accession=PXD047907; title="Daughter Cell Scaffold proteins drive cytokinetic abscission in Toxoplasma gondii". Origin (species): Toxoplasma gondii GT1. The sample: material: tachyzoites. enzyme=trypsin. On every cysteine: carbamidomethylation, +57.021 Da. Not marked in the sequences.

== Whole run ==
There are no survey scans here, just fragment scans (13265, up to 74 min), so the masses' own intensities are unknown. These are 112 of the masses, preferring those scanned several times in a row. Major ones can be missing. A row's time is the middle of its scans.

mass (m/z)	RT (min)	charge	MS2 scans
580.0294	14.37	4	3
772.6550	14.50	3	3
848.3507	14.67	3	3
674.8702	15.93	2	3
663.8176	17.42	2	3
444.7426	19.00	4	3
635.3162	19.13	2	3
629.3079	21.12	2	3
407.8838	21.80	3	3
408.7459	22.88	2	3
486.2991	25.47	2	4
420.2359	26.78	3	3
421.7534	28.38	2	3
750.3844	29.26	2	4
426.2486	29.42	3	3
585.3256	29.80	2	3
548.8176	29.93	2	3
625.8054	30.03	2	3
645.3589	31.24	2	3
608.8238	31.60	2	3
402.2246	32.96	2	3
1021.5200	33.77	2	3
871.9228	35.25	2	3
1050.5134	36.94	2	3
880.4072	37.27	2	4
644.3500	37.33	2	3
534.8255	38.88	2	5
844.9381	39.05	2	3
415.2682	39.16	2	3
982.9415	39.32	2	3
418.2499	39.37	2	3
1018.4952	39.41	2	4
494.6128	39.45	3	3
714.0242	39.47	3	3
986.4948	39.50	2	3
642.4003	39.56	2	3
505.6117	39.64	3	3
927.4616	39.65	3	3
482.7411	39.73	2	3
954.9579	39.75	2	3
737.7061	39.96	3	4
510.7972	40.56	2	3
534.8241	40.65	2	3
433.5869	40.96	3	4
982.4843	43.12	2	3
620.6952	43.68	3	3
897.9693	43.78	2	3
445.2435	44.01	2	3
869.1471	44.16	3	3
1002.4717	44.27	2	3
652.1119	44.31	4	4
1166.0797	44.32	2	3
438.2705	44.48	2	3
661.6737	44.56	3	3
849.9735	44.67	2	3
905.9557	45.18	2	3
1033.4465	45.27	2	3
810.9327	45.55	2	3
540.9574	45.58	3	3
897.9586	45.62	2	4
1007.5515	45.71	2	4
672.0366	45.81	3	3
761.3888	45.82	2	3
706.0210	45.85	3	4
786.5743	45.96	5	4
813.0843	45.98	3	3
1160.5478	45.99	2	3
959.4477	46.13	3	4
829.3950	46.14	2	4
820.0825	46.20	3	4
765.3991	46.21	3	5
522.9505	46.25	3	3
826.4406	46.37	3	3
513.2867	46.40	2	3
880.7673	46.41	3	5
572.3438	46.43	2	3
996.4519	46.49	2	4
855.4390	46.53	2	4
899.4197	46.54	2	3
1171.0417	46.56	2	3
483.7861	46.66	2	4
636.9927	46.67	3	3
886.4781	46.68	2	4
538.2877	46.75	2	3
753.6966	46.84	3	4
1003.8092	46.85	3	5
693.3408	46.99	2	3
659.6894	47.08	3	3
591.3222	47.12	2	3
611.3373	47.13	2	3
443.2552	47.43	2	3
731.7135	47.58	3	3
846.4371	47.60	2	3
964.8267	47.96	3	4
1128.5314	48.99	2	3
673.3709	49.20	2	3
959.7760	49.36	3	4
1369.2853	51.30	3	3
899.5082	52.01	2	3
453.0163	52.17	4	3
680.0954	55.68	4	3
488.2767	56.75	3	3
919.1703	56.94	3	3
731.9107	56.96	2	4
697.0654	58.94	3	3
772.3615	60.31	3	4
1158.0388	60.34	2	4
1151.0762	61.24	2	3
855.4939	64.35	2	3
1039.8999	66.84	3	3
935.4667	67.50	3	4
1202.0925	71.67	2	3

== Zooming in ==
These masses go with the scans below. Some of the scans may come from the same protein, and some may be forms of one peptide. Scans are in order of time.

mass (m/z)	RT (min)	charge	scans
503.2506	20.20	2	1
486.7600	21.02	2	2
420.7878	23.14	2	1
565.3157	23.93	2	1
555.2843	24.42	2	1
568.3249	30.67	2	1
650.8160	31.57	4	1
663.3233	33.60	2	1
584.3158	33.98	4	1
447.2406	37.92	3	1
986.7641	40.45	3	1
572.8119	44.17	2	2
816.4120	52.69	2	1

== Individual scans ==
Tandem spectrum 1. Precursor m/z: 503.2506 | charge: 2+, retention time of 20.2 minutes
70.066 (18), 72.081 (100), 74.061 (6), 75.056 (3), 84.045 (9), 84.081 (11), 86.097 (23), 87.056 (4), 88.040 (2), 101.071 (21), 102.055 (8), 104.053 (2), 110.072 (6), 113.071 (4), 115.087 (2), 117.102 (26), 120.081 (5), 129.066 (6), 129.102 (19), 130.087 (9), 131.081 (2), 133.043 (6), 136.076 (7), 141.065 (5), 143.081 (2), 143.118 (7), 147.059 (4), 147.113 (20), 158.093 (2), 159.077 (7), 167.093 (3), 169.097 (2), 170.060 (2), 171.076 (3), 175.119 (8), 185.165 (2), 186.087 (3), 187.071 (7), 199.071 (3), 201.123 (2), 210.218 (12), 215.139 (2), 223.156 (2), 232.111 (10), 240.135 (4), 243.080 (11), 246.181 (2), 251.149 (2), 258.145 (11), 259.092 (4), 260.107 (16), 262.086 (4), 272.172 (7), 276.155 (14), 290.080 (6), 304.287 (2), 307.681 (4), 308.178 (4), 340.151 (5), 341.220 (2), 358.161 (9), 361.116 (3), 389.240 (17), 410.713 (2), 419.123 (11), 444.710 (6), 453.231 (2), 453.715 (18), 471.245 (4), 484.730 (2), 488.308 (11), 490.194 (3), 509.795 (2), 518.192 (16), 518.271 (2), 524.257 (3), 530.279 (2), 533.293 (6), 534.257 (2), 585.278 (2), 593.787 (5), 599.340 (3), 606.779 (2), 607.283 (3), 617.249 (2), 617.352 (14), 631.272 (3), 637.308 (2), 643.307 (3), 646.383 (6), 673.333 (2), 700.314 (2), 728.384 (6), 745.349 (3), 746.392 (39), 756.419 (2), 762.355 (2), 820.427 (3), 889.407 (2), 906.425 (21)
Possible identities:
1. VCEEVIEK (0.99)
Source protein: DNA helicase (TGGT1_243920, A0A125YSK7)
Ion assignments: 147.113 y1, 276.155 y2, 389.240 y3, 488.308 y4, 617.352 y5, 746.392 y6, 906.425 y7, 453.715 y7 2+, 260.107 b2, 518.192 b4, 129.102 y1-H2O, 130.087 y1-NH3, 258.145 y2-H2O, 599.340 y5-H2O, 728.384 y6-H2O, 444.710 y7-H2O 2+, 232.111 a2, 490.194 a4, 259.092 int(EE), 262.086 int(CE-CO), 290.080 int(CE), 340.151 int(EEV-H2O), 358.161 int(EEV), 419.123 int(CEE), 471.245 int(EEVI), 72.081 imm. V, 84.045 imm. E-H2O, 84.081 imm. K-NH3, 86.097 imm. L/I, 102.055 imm. E, 133.043 imm. C(cam)

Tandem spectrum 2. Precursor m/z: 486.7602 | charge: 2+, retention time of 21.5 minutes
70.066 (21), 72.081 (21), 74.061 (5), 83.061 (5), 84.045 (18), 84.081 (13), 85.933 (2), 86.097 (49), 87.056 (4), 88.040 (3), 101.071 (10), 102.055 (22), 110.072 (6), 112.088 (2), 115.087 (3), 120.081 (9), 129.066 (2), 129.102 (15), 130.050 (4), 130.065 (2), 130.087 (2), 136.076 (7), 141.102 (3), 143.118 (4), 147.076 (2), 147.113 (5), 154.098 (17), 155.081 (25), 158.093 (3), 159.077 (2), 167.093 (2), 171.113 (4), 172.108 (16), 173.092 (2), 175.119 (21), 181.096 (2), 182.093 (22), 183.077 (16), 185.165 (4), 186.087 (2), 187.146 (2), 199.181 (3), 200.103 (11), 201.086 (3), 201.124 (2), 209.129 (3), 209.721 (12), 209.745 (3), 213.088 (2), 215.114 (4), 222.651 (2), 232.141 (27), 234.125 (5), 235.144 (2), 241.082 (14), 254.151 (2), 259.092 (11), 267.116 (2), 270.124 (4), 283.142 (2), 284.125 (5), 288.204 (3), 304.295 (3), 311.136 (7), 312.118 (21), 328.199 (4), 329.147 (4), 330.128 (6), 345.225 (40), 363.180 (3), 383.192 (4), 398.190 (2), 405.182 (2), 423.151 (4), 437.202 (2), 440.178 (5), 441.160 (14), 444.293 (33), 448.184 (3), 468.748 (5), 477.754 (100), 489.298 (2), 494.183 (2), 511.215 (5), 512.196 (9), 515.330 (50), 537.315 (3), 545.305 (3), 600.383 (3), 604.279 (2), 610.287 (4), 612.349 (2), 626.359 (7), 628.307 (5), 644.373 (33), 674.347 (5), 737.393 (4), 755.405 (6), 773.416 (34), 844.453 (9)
Possible identities:
1. QAEEAVLGR (0.99)
Source protein: DNA helicase (TGGT1_243920, A0A125YSK7)
Ion assignments: 175.119 y1, 232.141 y2, 345.225 y3, 444.293 y4, 222.651 y4 2+, 515.330 y5, 644.373 y6, 773.416 y7, 844.453 y8, 200.103 b2, 329.147 b3, 158.093 y1-NH3, 215.114 y2-NH3, 328.199 y3-NH3, 626.359 y6-H2O, 755.405 y7-H2O, 182.093 b2-H2O, 183.077 b2-NH3, 311.136 b3-H2O, 312.118 b3-NH3, 440.178 b4-H2O, 441.160 b4-NH3, 511.215 b5-H2O, 512.196 b5-NH3, 610.287 b6-H2O, 101.071 a1, 172.108 a2, 477.754 p-H2O 2+, 143.118 int(AV-CO), 171.113 int(AV), 173.092 int(AE-CO), 201.086 int(AE), 241.082 int(EE-H2O), 259.092 int(EE), 330.128 int(AEE), 72.081 imm. V, 84.045 imm. E-H2O, 86.097 imm. L/I, 102.055 imm. E, 112.088 imm. R-NH3

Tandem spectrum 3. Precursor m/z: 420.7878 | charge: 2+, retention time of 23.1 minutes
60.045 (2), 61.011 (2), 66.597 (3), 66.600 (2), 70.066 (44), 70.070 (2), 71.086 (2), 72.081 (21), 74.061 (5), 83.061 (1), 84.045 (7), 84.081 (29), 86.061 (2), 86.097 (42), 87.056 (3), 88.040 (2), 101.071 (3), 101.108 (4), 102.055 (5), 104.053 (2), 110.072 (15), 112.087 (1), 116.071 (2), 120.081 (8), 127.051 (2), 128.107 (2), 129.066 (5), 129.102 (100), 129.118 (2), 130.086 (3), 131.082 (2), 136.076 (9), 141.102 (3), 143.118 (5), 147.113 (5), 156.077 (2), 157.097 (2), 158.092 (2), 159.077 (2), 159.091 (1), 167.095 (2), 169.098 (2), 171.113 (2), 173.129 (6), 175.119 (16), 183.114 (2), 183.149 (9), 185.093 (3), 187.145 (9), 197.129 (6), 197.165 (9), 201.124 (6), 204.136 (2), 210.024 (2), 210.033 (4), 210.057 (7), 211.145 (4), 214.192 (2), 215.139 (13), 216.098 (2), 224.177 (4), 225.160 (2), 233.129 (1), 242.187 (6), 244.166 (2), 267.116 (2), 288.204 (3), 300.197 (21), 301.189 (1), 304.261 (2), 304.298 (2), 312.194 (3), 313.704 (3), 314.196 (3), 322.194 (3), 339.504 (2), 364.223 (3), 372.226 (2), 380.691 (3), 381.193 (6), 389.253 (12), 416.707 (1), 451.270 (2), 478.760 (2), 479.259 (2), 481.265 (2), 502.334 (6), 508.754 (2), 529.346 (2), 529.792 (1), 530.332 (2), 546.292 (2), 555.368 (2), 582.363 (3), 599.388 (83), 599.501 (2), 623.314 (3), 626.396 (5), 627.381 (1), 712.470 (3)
Possible identities:
1. KIPITLR (0.99)
Source protein: DNA helicase (TGGT1_243920, A0A125YSK7)
Ion assignments: 175.119 y1, 288.204 y2, 389.253 y3, 502.334 y4, 599.388 y5, 300.197 y5 2+, 712.470 y6, 242.187 b2, 158.092 y1-NH3, 372.226 y3-NH3, 582.363 y5-NH3, 224.177 b2-H2O, 225.160 b2-NH3, 101.108 a1, 214.192 a2, 312.194 int(PIT), 70.066 imm. P, 74.061 imm. T, 84.081 imm. K-NH3, 86.097 imm. L/I, 112.087 imm. R-NH3

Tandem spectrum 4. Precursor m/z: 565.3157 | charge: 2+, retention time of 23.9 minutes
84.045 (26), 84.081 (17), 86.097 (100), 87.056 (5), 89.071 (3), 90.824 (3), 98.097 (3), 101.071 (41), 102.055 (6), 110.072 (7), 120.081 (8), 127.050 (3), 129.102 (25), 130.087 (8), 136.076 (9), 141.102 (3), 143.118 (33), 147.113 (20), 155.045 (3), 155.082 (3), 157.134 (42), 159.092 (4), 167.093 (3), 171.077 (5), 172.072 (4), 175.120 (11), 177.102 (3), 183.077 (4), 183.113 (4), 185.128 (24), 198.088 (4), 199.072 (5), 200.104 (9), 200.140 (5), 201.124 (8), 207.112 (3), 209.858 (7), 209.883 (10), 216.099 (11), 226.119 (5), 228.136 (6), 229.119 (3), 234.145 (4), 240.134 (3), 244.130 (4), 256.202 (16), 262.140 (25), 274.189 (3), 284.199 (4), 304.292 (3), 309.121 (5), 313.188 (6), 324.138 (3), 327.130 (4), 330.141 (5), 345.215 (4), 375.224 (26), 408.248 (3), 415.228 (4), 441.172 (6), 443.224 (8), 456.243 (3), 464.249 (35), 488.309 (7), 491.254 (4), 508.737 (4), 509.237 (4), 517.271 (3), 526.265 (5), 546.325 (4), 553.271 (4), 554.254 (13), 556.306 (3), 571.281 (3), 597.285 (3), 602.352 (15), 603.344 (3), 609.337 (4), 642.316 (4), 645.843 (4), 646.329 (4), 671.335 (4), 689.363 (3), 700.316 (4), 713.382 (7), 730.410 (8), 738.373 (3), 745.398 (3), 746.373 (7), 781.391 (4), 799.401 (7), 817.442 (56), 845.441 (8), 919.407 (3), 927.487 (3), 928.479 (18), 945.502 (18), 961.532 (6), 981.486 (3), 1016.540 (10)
Possible identities:
1. LAQSQNILDK (0.99)
Source protein: DNA helicase (TGGT1_243920, A0A125YSK7)
Ion assignments: 147.113 y1, 262.140 y2, 375.224 y3, 488.309 y4, 602.352 y5, 730.410 y6, 817.442 y7, 945.502 y8, 1016.540 y9, 185.128 b2, 313.188 b3, 642.316 b6, 129.102 y1-H2O, 130.087 y1-NH3, 244.130 y2-H2O, 713.382 y6-NH3, 927.487 y8-H2O, 928.479 y8-NH3, 464.249 y8-H2O 2+, 738.373 b7-NH3, 157.134 a2, 556.306 p-H2O 2+, 198.088 int(QS-H2O), 200.104 int(AQ), 200.140 int(NI-CO), 201.124 int(LD-CO), 216.099 int(QS), 228.136 int(NI), 229.119 int(LD), 330.141 int(SQN), 443.224 int(SQNI), 456.243 int(NILD), 84.045 imm. Q-NH3, 84.081 imm. K-NH3, 86.097 imm. L/I, 87.056 imm. N, 101.071 imm. Q

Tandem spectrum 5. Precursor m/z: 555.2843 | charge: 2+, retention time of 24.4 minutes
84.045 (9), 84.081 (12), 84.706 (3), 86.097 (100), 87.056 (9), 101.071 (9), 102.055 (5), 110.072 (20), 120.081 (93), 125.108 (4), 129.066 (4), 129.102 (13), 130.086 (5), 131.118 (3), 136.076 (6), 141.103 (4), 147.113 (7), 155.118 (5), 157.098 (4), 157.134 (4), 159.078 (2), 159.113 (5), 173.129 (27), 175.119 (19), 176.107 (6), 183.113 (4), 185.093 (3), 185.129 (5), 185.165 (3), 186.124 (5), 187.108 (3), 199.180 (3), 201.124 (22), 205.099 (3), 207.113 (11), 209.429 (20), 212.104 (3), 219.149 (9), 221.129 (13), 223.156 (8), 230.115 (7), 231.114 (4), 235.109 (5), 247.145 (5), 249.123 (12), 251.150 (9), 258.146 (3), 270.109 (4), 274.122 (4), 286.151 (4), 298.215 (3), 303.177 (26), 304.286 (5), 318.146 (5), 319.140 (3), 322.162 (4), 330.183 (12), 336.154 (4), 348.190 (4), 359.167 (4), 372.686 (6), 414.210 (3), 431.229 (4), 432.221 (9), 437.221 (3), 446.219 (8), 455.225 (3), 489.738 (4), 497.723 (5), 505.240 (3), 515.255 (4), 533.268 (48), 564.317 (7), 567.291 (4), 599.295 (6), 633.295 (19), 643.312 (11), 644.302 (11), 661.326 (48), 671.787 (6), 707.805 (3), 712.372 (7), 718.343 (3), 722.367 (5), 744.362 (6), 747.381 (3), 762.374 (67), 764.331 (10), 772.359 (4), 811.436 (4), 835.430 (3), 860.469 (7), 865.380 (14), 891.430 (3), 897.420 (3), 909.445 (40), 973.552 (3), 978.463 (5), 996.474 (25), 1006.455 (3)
Possible identities:
1. LSFTQTEQR (0.99)
Source protein: DNA helicase (TGGT1_243920, A0A125YSK7)
Ion assignments: 175.119 y1, 303.177 y2, 432.221 y3, 533.268 y4, 661.326 y5, 762.374 y6, 909.445 y7, 455.225 y7 2+, 996.474 y8, 201.124 b2, 348.190 b3, 286.151 y2-NH3, 414.210 y3-H2O, 515.255 y4-H2O, 643.312 y5-H2O, 644.302 y5-NH3, 322.162 y5-H2O 2+, 744.362 y6-H2O, 372.686 y6-H2O 2+, 891.430 y7-H2O, 446.219 y7-H2O 2+, 978.463 y8-H2O, 489.738 y8-H2O 2+, 183.113 b2-H2O, 330.183 b3-H2O, 431.229 b4-H2O, 173.129 a2, 207.113 int(SF-CO), 212.104 int(TQ-H2O), 221.129 int(FT-CO), 230.115 int(TQ), 231.114 int(FT-H2O), 235.109 int(SF), 249.123 int(FT), 318.146 int(SFT-H2O), 336.154 int(SFT), 84.045 imm. E-H2O, 86.097 imm. L/I, 101.071 imm. Q, 102.055 imm. E, 120.081 imm. F
Probably mixed in: VFTMGAENSR/2 at m/z 556.26, with 247.145 b2, 505.240 y4, 633.295 y6, 764.331 y7, 865.380 y8

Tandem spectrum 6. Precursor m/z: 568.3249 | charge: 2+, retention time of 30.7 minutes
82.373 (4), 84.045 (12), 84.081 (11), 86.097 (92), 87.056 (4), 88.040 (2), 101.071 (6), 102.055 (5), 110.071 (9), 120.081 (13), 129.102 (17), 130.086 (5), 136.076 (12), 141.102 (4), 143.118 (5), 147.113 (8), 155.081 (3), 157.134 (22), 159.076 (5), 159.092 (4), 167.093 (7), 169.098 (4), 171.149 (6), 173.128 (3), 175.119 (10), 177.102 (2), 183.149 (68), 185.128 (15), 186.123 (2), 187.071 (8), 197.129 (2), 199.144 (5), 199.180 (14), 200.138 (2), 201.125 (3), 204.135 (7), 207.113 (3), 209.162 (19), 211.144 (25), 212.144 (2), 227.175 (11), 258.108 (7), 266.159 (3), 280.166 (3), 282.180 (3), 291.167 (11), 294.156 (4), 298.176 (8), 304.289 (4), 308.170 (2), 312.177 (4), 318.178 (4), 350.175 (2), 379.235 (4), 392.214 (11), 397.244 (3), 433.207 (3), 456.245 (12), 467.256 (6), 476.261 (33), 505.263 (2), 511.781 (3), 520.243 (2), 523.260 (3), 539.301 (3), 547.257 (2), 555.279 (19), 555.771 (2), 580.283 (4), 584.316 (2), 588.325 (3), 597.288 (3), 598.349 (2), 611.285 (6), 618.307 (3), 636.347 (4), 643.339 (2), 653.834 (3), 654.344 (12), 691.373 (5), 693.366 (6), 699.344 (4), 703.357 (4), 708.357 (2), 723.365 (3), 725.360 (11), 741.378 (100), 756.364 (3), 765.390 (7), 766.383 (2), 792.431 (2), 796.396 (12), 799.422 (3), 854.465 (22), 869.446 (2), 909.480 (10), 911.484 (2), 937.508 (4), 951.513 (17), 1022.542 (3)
Possible identities:
1. IAPISVYTSGK (0.99)
Source protein: DNA helicase (TGGT1_243920, A0A125YSK7)
Ion assignments: 147.113 y1, 204.135 y2, 291.167 y3, 392.214 y4, 555.279 y5, 654.344 y6, 741.378 y7, 854.465 y8, 951.513 y9, 476.261 y9 2+, 1022.542 y10, 511.781 y10 2+, 185.128 b2, 282.180 b3, 129.102 y1-H2O, 130.086 y1-NH3, 186.123 y2-H2O, 723.365 y7-H2O, 467.256 y9-H2O 2+, 157.134 a2, 141.102 int(AP-CO), 169.098 int(AP), 173.128 int(IS-CO), 183.149 int(PI-CO), 201.125 int(IS), 211.144 int(PI), 280.166 int(PIS-H2O), 298.176 int(PIS), 397.244 int(PISV), 84.081 imm. K-NH3, 86.097 imm. L/I, 136.076 imm. Y

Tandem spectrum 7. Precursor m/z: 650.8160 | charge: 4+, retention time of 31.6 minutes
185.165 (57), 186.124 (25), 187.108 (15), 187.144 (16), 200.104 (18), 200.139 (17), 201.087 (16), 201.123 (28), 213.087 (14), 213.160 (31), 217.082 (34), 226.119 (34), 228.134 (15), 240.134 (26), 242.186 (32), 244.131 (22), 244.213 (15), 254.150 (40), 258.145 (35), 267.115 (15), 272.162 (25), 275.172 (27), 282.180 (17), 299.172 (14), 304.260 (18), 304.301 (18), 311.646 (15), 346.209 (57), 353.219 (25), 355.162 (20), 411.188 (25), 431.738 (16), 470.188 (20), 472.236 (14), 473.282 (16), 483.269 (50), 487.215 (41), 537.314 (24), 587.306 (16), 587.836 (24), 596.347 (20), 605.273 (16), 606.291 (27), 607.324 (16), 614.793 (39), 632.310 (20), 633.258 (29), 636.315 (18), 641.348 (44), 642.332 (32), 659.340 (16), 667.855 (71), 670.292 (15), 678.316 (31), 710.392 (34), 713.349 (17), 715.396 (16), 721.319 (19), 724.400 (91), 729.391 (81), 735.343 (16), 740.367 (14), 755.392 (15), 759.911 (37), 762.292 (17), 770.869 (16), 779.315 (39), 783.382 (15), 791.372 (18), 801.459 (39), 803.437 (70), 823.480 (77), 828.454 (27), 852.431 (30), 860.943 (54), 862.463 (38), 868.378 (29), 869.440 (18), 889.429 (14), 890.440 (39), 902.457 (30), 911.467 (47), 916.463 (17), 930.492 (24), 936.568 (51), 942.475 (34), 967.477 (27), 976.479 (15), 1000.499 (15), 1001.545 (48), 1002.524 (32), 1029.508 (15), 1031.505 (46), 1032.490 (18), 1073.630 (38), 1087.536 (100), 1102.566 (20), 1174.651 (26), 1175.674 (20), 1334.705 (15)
Possible identities:
1. DKENYETDSALCTHILNLHAQK (0.99)
Source protein: DNA helicase (TGGT1_243920, A0A125YSK7)
Ion assignments: 275.172 y2, 346.209 y3, 483.269 y4, 596.347 y5, 710.392 y6, 823.480 y7, 936.568 y8, 1073.630 y9, 537.314 y9 2+, 1174.651 y10, 587.836 y10 2+, 1334.705 y11, 667.855 y11 2+, 724.400 y12 2+, 759.911 y13 2+, 803.437 y14 2+, 860.943 y15 2+, 911.467 y16 2+, 244.131 b2, 487.215 b4, 779.315 b6, 258.145 y2-NH3, 659.340 y11-NH3 2+, 715.396 y12-H2O 2+, 852.431 y15-NH3 2+, 902.457 y16-H2O 2+, 967.477 y17-NH3 2+, 226.119 b2-H2O, 355.162 b3-H2O, 470.188 b4-NH3, 633.258 b5-NH3, 762.292 b6-NH3, 200.104 int(AQ), 200.139 int(LN-CO), 217.082 int(TD), 228.134 int(LN), 254.150 int(SAL-H2O), 272.162 int(SAL)
Probably mixed in: QGIAEGATVALGGR/2 at m/z 650.36, with 299.172 b3, 473.282 y5, 801.459 y9, 1001.545 y11

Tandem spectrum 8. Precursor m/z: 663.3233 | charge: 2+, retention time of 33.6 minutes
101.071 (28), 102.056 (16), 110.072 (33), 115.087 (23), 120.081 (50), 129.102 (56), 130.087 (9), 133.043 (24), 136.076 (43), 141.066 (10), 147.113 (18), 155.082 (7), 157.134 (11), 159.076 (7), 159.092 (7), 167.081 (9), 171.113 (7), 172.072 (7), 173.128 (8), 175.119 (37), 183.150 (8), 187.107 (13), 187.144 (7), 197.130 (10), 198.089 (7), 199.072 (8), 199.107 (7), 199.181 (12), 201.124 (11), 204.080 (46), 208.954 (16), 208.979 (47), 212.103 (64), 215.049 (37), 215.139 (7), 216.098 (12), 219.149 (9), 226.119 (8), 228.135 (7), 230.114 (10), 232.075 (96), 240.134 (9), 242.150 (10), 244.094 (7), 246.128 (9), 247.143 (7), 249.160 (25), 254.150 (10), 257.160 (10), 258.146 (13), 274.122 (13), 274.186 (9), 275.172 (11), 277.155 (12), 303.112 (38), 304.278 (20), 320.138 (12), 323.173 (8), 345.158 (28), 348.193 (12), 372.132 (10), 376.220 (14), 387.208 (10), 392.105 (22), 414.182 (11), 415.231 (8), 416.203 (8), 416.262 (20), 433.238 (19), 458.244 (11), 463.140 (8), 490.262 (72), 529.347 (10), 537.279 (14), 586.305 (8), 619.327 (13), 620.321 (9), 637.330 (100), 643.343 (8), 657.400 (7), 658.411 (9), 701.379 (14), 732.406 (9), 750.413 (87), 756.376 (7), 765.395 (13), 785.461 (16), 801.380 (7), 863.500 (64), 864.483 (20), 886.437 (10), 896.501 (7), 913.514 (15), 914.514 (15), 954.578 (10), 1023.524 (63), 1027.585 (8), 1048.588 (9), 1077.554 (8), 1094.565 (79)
Possible identities:
1. ACACLLFGGTQK (0.99)
Source protein: DNA helicase (TGGT1_243920, A0A125YSK7)
Ion assignments: 147.113 y1, 275.172 y2, 376.220 y3, 433.238 y4, 490.262 y5, 637.330 y6, 750.413 y7, 863.500 y8, 1023.524 y9, 1094.565 y10, 232.075 b2, 303.112 b3, 463.140 b4, 129.102 y1-H2O, 130.087 y1-NH3, 257.160 y2-H2O, 258.146 y2-NH3, 415.231 y4-H2O, 619.327 y6-H2O, 732.406 y7-H2O, 1077.554 y10-NH3, 204.080 a2, 141.066 int(GT-H2O), 159.076 int(GT), 198.089 int(GGT-H2O), 212.103 int(TQ-H2O), 216.098 int(GGT), 230.114 int(TQ), 246.128 int(CL-CO), 274.122 int(CL), 345.158 int(ACL), 387.208 int(CLL), 392.105 int(CAC), 458.244 int(ACLL), 101.071 imm. Q, 120.081 imm. F, 133.043 imm. C(cam)

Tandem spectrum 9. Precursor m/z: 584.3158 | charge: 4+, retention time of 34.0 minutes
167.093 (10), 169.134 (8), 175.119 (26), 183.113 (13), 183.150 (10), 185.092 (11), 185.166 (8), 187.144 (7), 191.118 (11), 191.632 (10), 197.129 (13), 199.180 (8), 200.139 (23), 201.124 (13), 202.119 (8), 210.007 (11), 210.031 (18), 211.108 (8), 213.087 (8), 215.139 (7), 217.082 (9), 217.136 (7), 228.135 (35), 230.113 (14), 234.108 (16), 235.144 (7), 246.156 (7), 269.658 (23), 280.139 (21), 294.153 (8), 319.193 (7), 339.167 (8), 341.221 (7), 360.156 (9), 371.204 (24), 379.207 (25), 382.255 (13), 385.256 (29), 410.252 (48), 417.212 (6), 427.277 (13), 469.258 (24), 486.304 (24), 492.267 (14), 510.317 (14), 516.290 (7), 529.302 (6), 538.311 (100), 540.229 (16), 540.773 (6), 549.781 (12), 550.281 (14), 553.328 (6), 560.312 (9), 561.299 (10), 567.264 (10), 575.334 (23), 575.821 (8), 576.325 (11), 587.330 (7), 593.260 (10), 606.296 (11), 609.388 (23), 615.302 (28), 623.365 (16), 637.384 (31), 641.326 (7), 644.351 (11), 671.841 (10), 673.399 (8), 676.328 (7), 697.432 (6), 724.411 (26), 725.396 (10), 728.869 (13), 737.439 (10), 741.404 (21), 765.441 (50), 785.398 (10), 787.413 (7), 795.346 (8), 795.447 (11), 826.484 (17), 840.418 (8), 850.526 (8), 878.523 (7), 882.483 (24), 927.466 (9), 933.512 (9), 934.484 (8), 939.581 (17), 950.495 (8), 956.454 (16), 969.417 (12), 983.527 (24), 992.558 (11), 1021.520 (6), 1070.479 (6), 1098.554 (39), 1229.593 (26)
Possible identities:
1. RGPVQVQINLMDTSATHTPIR (0.99)
Source protein: DNA helicase (TGGT1_243920, A0A125YSK7)
Ion assignments: 175.119 y1, 385.256 y3, 486.304 y4, 623.365 y5, 724.411 y6, 795.447 y7, 882.483 y8, 983.527 y9, 492.267 y9 2+, 1098.554 y10, 549.781 y10 2+, 1229.593 y11, 615.302 y11 2+, 671.841 y12 2+, 728.869 y13 2+, 410.252 b4, 538.311 b5, 269.658 b5 2+, 637.384 b6, 319.193 b6 2+, 765.441 b7, 878.523 b8, 992.558 b9, 553.328 b10 2+, 235.144 y4-NH3 2+, 540.773 y10-H2O 2+, 606.296 y11-H2O 2+, 294.153 b3-NH3, 382.255 a4, 510.317 a5, 737.439 a7, 850.526 a8, 169.134 int(PV-CO), 197.129 int(PV), 200.139 int(VQ-CO), 217.082 int(DT), 228.135 int(VQ), 341.221 int(VQI), 360.156 int(LMD), 550.281 y10 2+ M+1
Probably mixed in: AAHVPVPDFSQ/2 at m/z 584.29, with 234.108 y2, 280.139 b3, 379.207 b4, 575.334 b6, 593.260 y5, 787.413 b8, 934.484 b9

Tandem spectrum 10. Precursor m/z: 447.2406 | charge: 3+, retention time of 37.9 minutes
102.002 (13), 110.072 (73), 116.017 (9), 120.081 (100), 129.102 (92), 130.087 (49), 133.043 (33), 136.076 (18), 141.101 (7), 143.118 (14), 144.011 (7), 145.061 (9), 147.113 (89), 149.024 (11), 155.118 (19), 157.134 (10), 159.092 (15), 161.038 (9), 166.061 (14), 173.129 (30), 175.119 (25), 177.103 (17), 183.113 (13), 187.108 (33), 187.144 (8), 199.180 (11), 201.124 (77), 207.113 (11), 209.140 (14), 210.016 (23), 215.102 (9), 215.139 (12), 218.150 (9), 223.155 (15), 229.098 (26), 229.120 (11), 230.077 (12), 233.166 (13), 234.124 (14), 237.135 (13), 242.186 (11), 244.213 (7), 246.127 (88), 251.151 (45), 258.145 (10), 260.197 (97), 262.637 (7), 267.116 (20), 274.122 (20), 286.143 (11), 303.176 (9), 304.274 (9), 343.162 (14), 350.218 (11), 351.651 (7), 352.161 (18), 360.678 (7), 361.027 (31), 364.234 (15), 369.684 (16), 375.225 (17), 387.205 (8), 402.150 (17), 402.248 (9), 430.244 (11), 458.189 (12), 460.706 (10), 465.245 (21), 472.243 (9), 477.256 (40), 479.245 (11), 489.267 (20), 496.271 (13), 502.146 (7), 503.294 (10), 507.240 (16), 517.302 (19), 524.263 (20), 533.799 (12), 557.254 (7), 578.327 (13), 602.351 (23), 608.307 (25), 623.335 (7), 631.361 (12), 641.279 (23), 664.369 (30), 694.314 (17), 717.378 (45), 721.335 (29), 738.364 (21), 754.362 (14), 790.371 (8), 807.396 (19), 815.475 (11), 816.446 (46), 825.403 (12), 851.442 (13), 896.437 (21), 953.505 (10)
Possible identities:
1. CLLHVDLNDLK (0.99)
Source protein: DNA helicase (TGGT1_243920, A0A125YSK7)
Ion assignments: 147.113 y1, 260.197 y2, 375.225 y3, 489.267 y4, 602.351 y5, 717.378 y6, 816.446 y7, 953.505 y8, 477.256 y8 2+, 533.799 y9 2+, 274.122 b2, 387.205 b3, 524.263 b4, 262.637 b4 2+, 623.335 b5, 738.364 b6, 369.684 b6 2+, 851.442 b7, 129.102 y1-H2O, 130.087 y1-NH3, 242.186 y2-H2O, 472.243 y4-NH3, 360.678 b6-H2O 2+, 133.043 a1, 246.127 a2, 496.271 a4, 343.162 int(DLN), 350.218 int(LHV), 352.161 int(HVD), 364.234 int(LLH), 458.189 int(DLND), 465.245 int(LHVD), 110.072 imm. H

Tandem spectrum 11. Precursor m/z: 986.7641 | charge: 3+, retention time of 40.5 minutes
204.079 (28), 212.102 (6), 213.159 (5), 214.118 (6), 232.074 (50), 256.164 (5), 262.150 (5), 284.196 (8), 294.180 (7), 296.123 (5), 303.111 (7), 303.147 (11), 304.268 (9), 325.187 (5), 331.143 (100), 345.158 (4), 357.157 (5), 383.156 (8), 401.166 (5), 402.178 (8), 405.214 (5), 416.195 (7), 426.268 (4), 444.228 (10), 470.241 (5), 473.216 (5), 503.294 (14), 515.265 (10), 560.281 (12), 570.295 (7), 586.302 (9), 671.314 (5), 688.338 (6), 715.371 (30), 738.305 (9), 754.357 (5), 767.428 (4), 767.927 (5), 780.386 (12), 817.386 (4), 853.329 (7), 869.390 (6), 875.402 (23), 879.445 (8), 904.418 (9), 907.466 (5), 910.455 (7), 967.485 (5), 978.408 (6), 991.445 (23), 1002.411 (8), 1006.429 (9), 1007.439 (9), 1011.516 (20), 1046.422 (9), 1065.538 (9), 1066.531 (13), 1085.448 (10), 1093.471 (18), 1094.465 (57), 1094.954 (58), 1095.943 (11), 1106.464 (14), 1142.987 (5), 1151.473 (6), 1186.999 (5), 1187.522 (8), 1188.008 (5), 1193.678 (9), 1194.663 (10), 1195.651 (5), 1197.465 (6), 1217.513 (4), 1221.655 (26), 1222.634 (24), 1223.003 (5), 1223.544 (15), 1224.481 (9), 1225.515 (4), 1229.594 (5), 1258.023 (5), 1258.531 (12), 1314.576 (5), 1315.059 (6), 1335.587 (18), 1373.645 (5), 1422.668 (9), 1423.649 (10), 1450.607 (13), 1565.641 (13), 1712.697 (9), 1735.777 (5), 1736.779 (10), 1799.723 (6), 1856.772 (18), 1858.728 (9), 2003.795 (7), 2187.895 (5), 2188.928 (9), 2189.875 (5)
Possible identities:
1. CAVLAAANPSFGSFDDTQDSSEQHEFK (0.99)
Source protein: DNA helicase (TGGT1_243920, A0A125YSK7)
Ion assignments: 294.180 y2, 560.281 y4, 688.338 y5, 817.386 y6, 904.418 y7, 991.445 y8, 1106.464 y9, 1335.587 y11, 1450.607 y12, 1565.641 y13, 1712.697 y14, 1799.723 y15, 1856.772 y16, 2003.795 y17, 1002.411 y17 2+, 2187.895 y19, 1094.465 y19 2+, 1151.473 y20 2+, 1186.999 y21 2+, 1258.023 y23 2+, 1314.576 y24 2+, 232.074 b2, 331.143 b3, 444.228 b4, 515.265 b5, 586.302 b6, 405.214 y3-H2O, 671.314 y5-NH3, 1217.513 y10-NH3, 1085.448 y19-H2O 2+, 1142.987 y20-NH3 2+, 754.357 b8-NH3, 204.079 a2, 303.147 a3, 212.102 int(NP), 213.159 int(VL), 214.118 int(AAA), 256.164 int(LAA), 284.196 int(AVL), 1258.531 y23 2+ M+1

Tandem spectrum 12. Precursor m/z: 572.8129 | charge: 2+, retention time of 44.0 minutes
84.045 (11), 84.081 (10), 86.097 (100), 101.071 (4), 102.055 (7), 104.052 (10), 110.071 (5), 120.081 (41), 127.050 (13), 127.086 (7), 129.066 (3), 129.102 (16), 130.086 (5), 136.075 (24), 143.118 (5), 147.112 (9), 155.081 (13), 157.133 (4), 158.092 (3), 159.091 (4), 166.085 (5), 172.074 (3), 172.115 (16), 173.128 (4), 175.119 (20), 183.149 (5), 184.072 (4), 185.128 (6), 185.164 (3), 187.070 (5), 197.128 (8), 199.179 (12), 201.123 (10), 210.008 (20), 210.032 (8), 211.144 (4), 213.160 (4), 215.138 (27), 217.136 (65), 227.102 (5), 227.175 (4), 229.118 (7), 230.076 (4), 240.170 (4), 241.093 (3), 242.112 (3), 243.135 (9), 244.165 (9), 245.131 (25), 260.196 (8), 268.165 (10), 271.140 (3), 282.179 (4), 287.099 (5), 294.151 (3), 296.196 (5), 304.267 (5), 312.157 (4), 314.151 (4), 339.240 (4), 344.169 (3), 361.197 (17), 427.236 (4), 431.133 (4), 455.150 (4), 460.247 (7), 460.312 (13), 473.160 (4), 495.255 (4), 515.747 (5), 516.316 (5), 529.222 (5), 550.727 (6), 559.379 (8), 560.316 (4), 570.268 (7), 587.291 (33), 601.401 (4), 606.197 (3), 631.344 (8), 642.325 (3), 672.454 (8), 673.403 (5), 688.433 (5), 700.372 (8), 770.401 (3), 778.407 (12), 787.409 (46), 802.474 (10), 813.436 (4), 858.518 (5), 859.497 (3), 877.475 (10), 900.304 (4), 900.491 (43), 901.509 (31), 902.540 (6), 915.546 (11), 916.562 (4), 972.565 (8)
Possible identities:
1. MIISLPEWR (0.99)
Source protein: DNA helicase (TGGT1_243920, A0A125YSK7)
Ion assignments: 175.119 y1, 361.197 y2, 587.291 y4, 294.151 y4 2+, 700.372 y5, 787.409 y6, 900.491 y7, 245.131 b2, 158.092 y1-NH3, 344.169 y2-NH3, 570.268 y4-NH3, 427.236 b4-H2O, 217.136 a2, 84.045 imm. E-H2O, 86.097 imm. L/I, 102.055 imm. E, 104.052 imm. M, 159.091 imm. W

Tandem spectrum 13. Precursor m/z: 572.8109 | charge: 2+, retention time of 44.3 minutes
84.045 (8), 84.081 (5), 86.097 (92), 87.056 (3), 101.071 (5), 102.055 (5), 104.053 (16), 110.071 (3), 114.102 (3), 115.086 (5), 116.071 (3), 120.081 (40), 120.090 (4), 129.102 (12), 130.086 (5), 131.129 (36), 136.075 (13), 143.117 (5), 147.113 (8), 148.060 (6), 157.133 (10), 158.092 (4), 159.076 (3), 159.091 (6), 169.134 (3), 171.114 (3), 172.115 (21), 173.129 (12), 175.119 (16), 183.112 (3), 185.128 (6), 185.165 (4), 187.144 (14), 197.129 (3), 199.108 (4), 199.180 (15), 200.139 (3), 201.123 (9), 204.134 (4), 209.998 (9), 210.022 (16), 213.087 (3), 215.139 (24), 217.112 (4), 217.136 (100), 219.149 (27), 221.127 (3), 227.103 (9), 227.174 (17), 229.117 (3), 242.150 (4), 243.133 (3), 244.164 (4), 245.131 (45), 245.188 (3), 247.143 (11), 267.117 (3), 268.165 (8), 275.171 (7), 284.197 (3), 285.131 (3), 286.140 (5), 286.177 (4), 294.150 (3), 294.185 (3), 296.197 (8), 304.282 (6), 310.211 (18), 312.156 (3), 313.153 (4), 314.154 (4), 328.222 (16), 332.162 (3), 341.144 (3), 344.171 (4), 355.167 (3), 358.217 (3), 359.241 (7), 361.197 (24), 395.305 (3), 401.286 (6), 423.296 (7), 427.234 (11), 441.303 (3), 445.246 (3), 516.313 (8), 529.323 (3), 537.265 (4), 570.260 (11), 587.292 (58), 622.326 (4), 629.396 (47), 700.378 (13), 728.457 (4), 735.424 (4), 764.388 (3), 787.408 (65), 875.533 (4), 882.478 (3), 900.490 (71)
The same precursor as scan 12 and at about the same time. The peaks in common include that scan's b2, y1, y2, y4, y4 2+, y5, y6 and y7.
Possible identities:
1. MIISLPEWR (0.99)
Source protein: DNA helicase (TGGT1_243920, A0A125YSK7)
Ion assignments: 175.119 y1, 361.197 y2, 587.292 y4, 294.150 y4 2+, 700.378 y5, 787.408 y6, 900.490 y7, 245.131 b2, 358.217 b3, 445.246 b4, 158.092 y1-NH3, 344.171 y2-NH3, 570.260 y4-NH3, 882.478 y7-H2O, 427.234 b4-H2O, 217.136 a2, 173.129 int(IS-CO), 183.112 int(IS-H2O), 199.108 int(PE-CO), 199.180 int(II-CO), 201.123 int(IS), 227.103 int(PE), 227.174 int(II), 84.045 imm. E-H2O, 86.097 imm. L/I, 102.055 imm. E, 104.053 imm. M, 159.091 imm. W

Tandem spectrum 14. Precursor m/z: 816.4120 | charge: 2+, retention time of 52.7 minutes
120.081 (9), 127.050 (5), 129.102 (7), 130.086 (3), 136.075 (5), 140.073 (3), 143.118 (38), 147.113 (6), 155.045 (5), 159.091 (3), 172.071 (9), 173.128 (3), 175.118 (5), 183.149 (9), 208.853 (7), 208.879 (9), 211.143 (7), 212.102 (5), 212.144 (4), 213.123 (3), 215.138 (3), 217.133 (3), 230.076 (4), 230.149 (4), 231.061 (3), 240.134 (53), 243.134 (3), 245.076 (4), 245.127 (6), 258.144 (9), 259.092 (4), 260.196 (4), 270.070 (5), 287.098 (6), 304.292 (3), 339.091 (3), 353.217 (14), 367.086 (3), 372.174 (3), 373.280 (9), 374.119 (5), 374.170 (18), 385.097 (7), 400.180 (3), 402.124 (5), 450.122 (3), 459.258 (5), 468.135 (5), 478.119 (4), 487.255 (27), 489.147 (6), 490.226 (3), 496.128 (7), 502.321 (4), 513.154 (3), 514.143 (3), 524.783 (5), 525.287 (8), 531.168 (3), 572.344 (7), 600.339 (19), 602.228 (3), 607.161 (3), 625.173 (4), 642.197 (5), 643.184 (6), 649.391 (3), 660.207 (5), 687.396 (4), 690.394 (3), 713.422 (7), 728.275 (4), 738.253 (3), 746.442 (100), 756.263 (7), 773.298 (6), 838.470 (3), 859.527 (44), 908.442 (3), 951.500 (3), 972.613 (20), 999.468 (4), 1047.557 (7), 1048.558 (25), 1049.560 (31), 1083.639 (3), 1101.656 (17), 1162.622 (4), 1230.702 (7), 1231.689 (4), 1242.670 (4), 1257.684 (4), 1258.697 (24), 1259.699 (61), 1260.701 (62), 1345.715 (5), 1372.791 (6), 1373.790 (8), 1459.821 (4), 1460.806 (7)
Possible identities:
1. GNDDEEIIPFELLK (0.99)
Source protein: DNA helicase (TGGT1_243920, A0A125YSK7)
Ion assignments: 147.113 y1, 260.196 y2, 373.280 y3, 502.321 y4, 649.391 y5, 746.442 y6, 859.527 y7, 972.613 y8, 1101.656 y9, 1230.702 y10, 1345.715 y11, 172.071 b2, 287.098 b3, 402.124 b4, 531.168 b5, 660.207 b6, 773.298 b7, 129.102 y1-H2O, 130.086 y1-NH3, 1083.639 y9-H2O, 155.045 b2-NH3, 270.070 b3-NH3, 385.097 b4-NH3, 513.154 b5-H2O, 514.143 b5-NH3, 642.197 b6-H2O, 643.184 b6-NH3, 756.263 b7-NH3, 372.174 int(EEI), 374.119 int(DEE), 374.170 int(PFE), 487.255 int(IPFE), 489.147 int(DDEE), 600.339 int(PFELL), 120.081 imm. F

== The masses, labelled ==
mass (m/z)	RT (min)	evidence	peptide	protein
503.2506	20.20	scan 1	VCEEVIEK	DNA helicase (A0A125YSK7)
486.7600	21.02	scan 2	QAEEAVLGR	DNA helicase (A0A125YSK7)
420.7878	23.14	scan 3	KIPITLR	DNA helicase (A0A125YSK7)
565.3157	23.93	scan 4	LAQSQNILDK	DNA helicase (A0A125YSK7)
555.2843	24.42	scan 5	LSFTQTEQR	DNA helicase (A0A125YSK7)
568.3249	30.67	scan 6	IAPISVYTSGK	DNA helicase (A0A125YSK7)
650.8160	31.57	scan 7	DKENYETDSALCTHILNLHAQK	DNA helicase (A0A125YSK7)
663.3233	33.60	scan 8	ACACLLFGGTQK	DNA helicase (A0A125YSK7)
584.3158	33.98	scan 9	RGPVQVQINLMDTSATHTPIR	DNA helicase (A0A125YSK7)
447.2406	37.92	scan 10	CLLHVDLNDLK	DNA helicase (A0A125YSK7)
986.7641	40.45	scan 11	CAVLAAANPSFGSFDDTQDSSEQHEFK	DNA helicase (A0A125YSK7)
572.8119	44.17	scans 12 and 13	MIISLPEWR	DNA helicase (A0A125YSK7)
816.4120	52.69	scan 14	GNDDEEIIPFELLK	DNA helicase (A0A125YSK7)

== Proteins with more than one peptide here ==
- Scans 1, 2, 3, 4, 5, 6, 7, 8, 9, 10, 11, 12, 13 and 14: 13 peptides of DNA helicase (TGGT1_243920, A0A125YSK7). These scans cover residues 67-77, 129-136, 161-181, 222-230, 377-385, 391-400, 418-429, 463-473, 547-573, 588-609, 614-627, 670-676 and 736-744 of its 794 residues.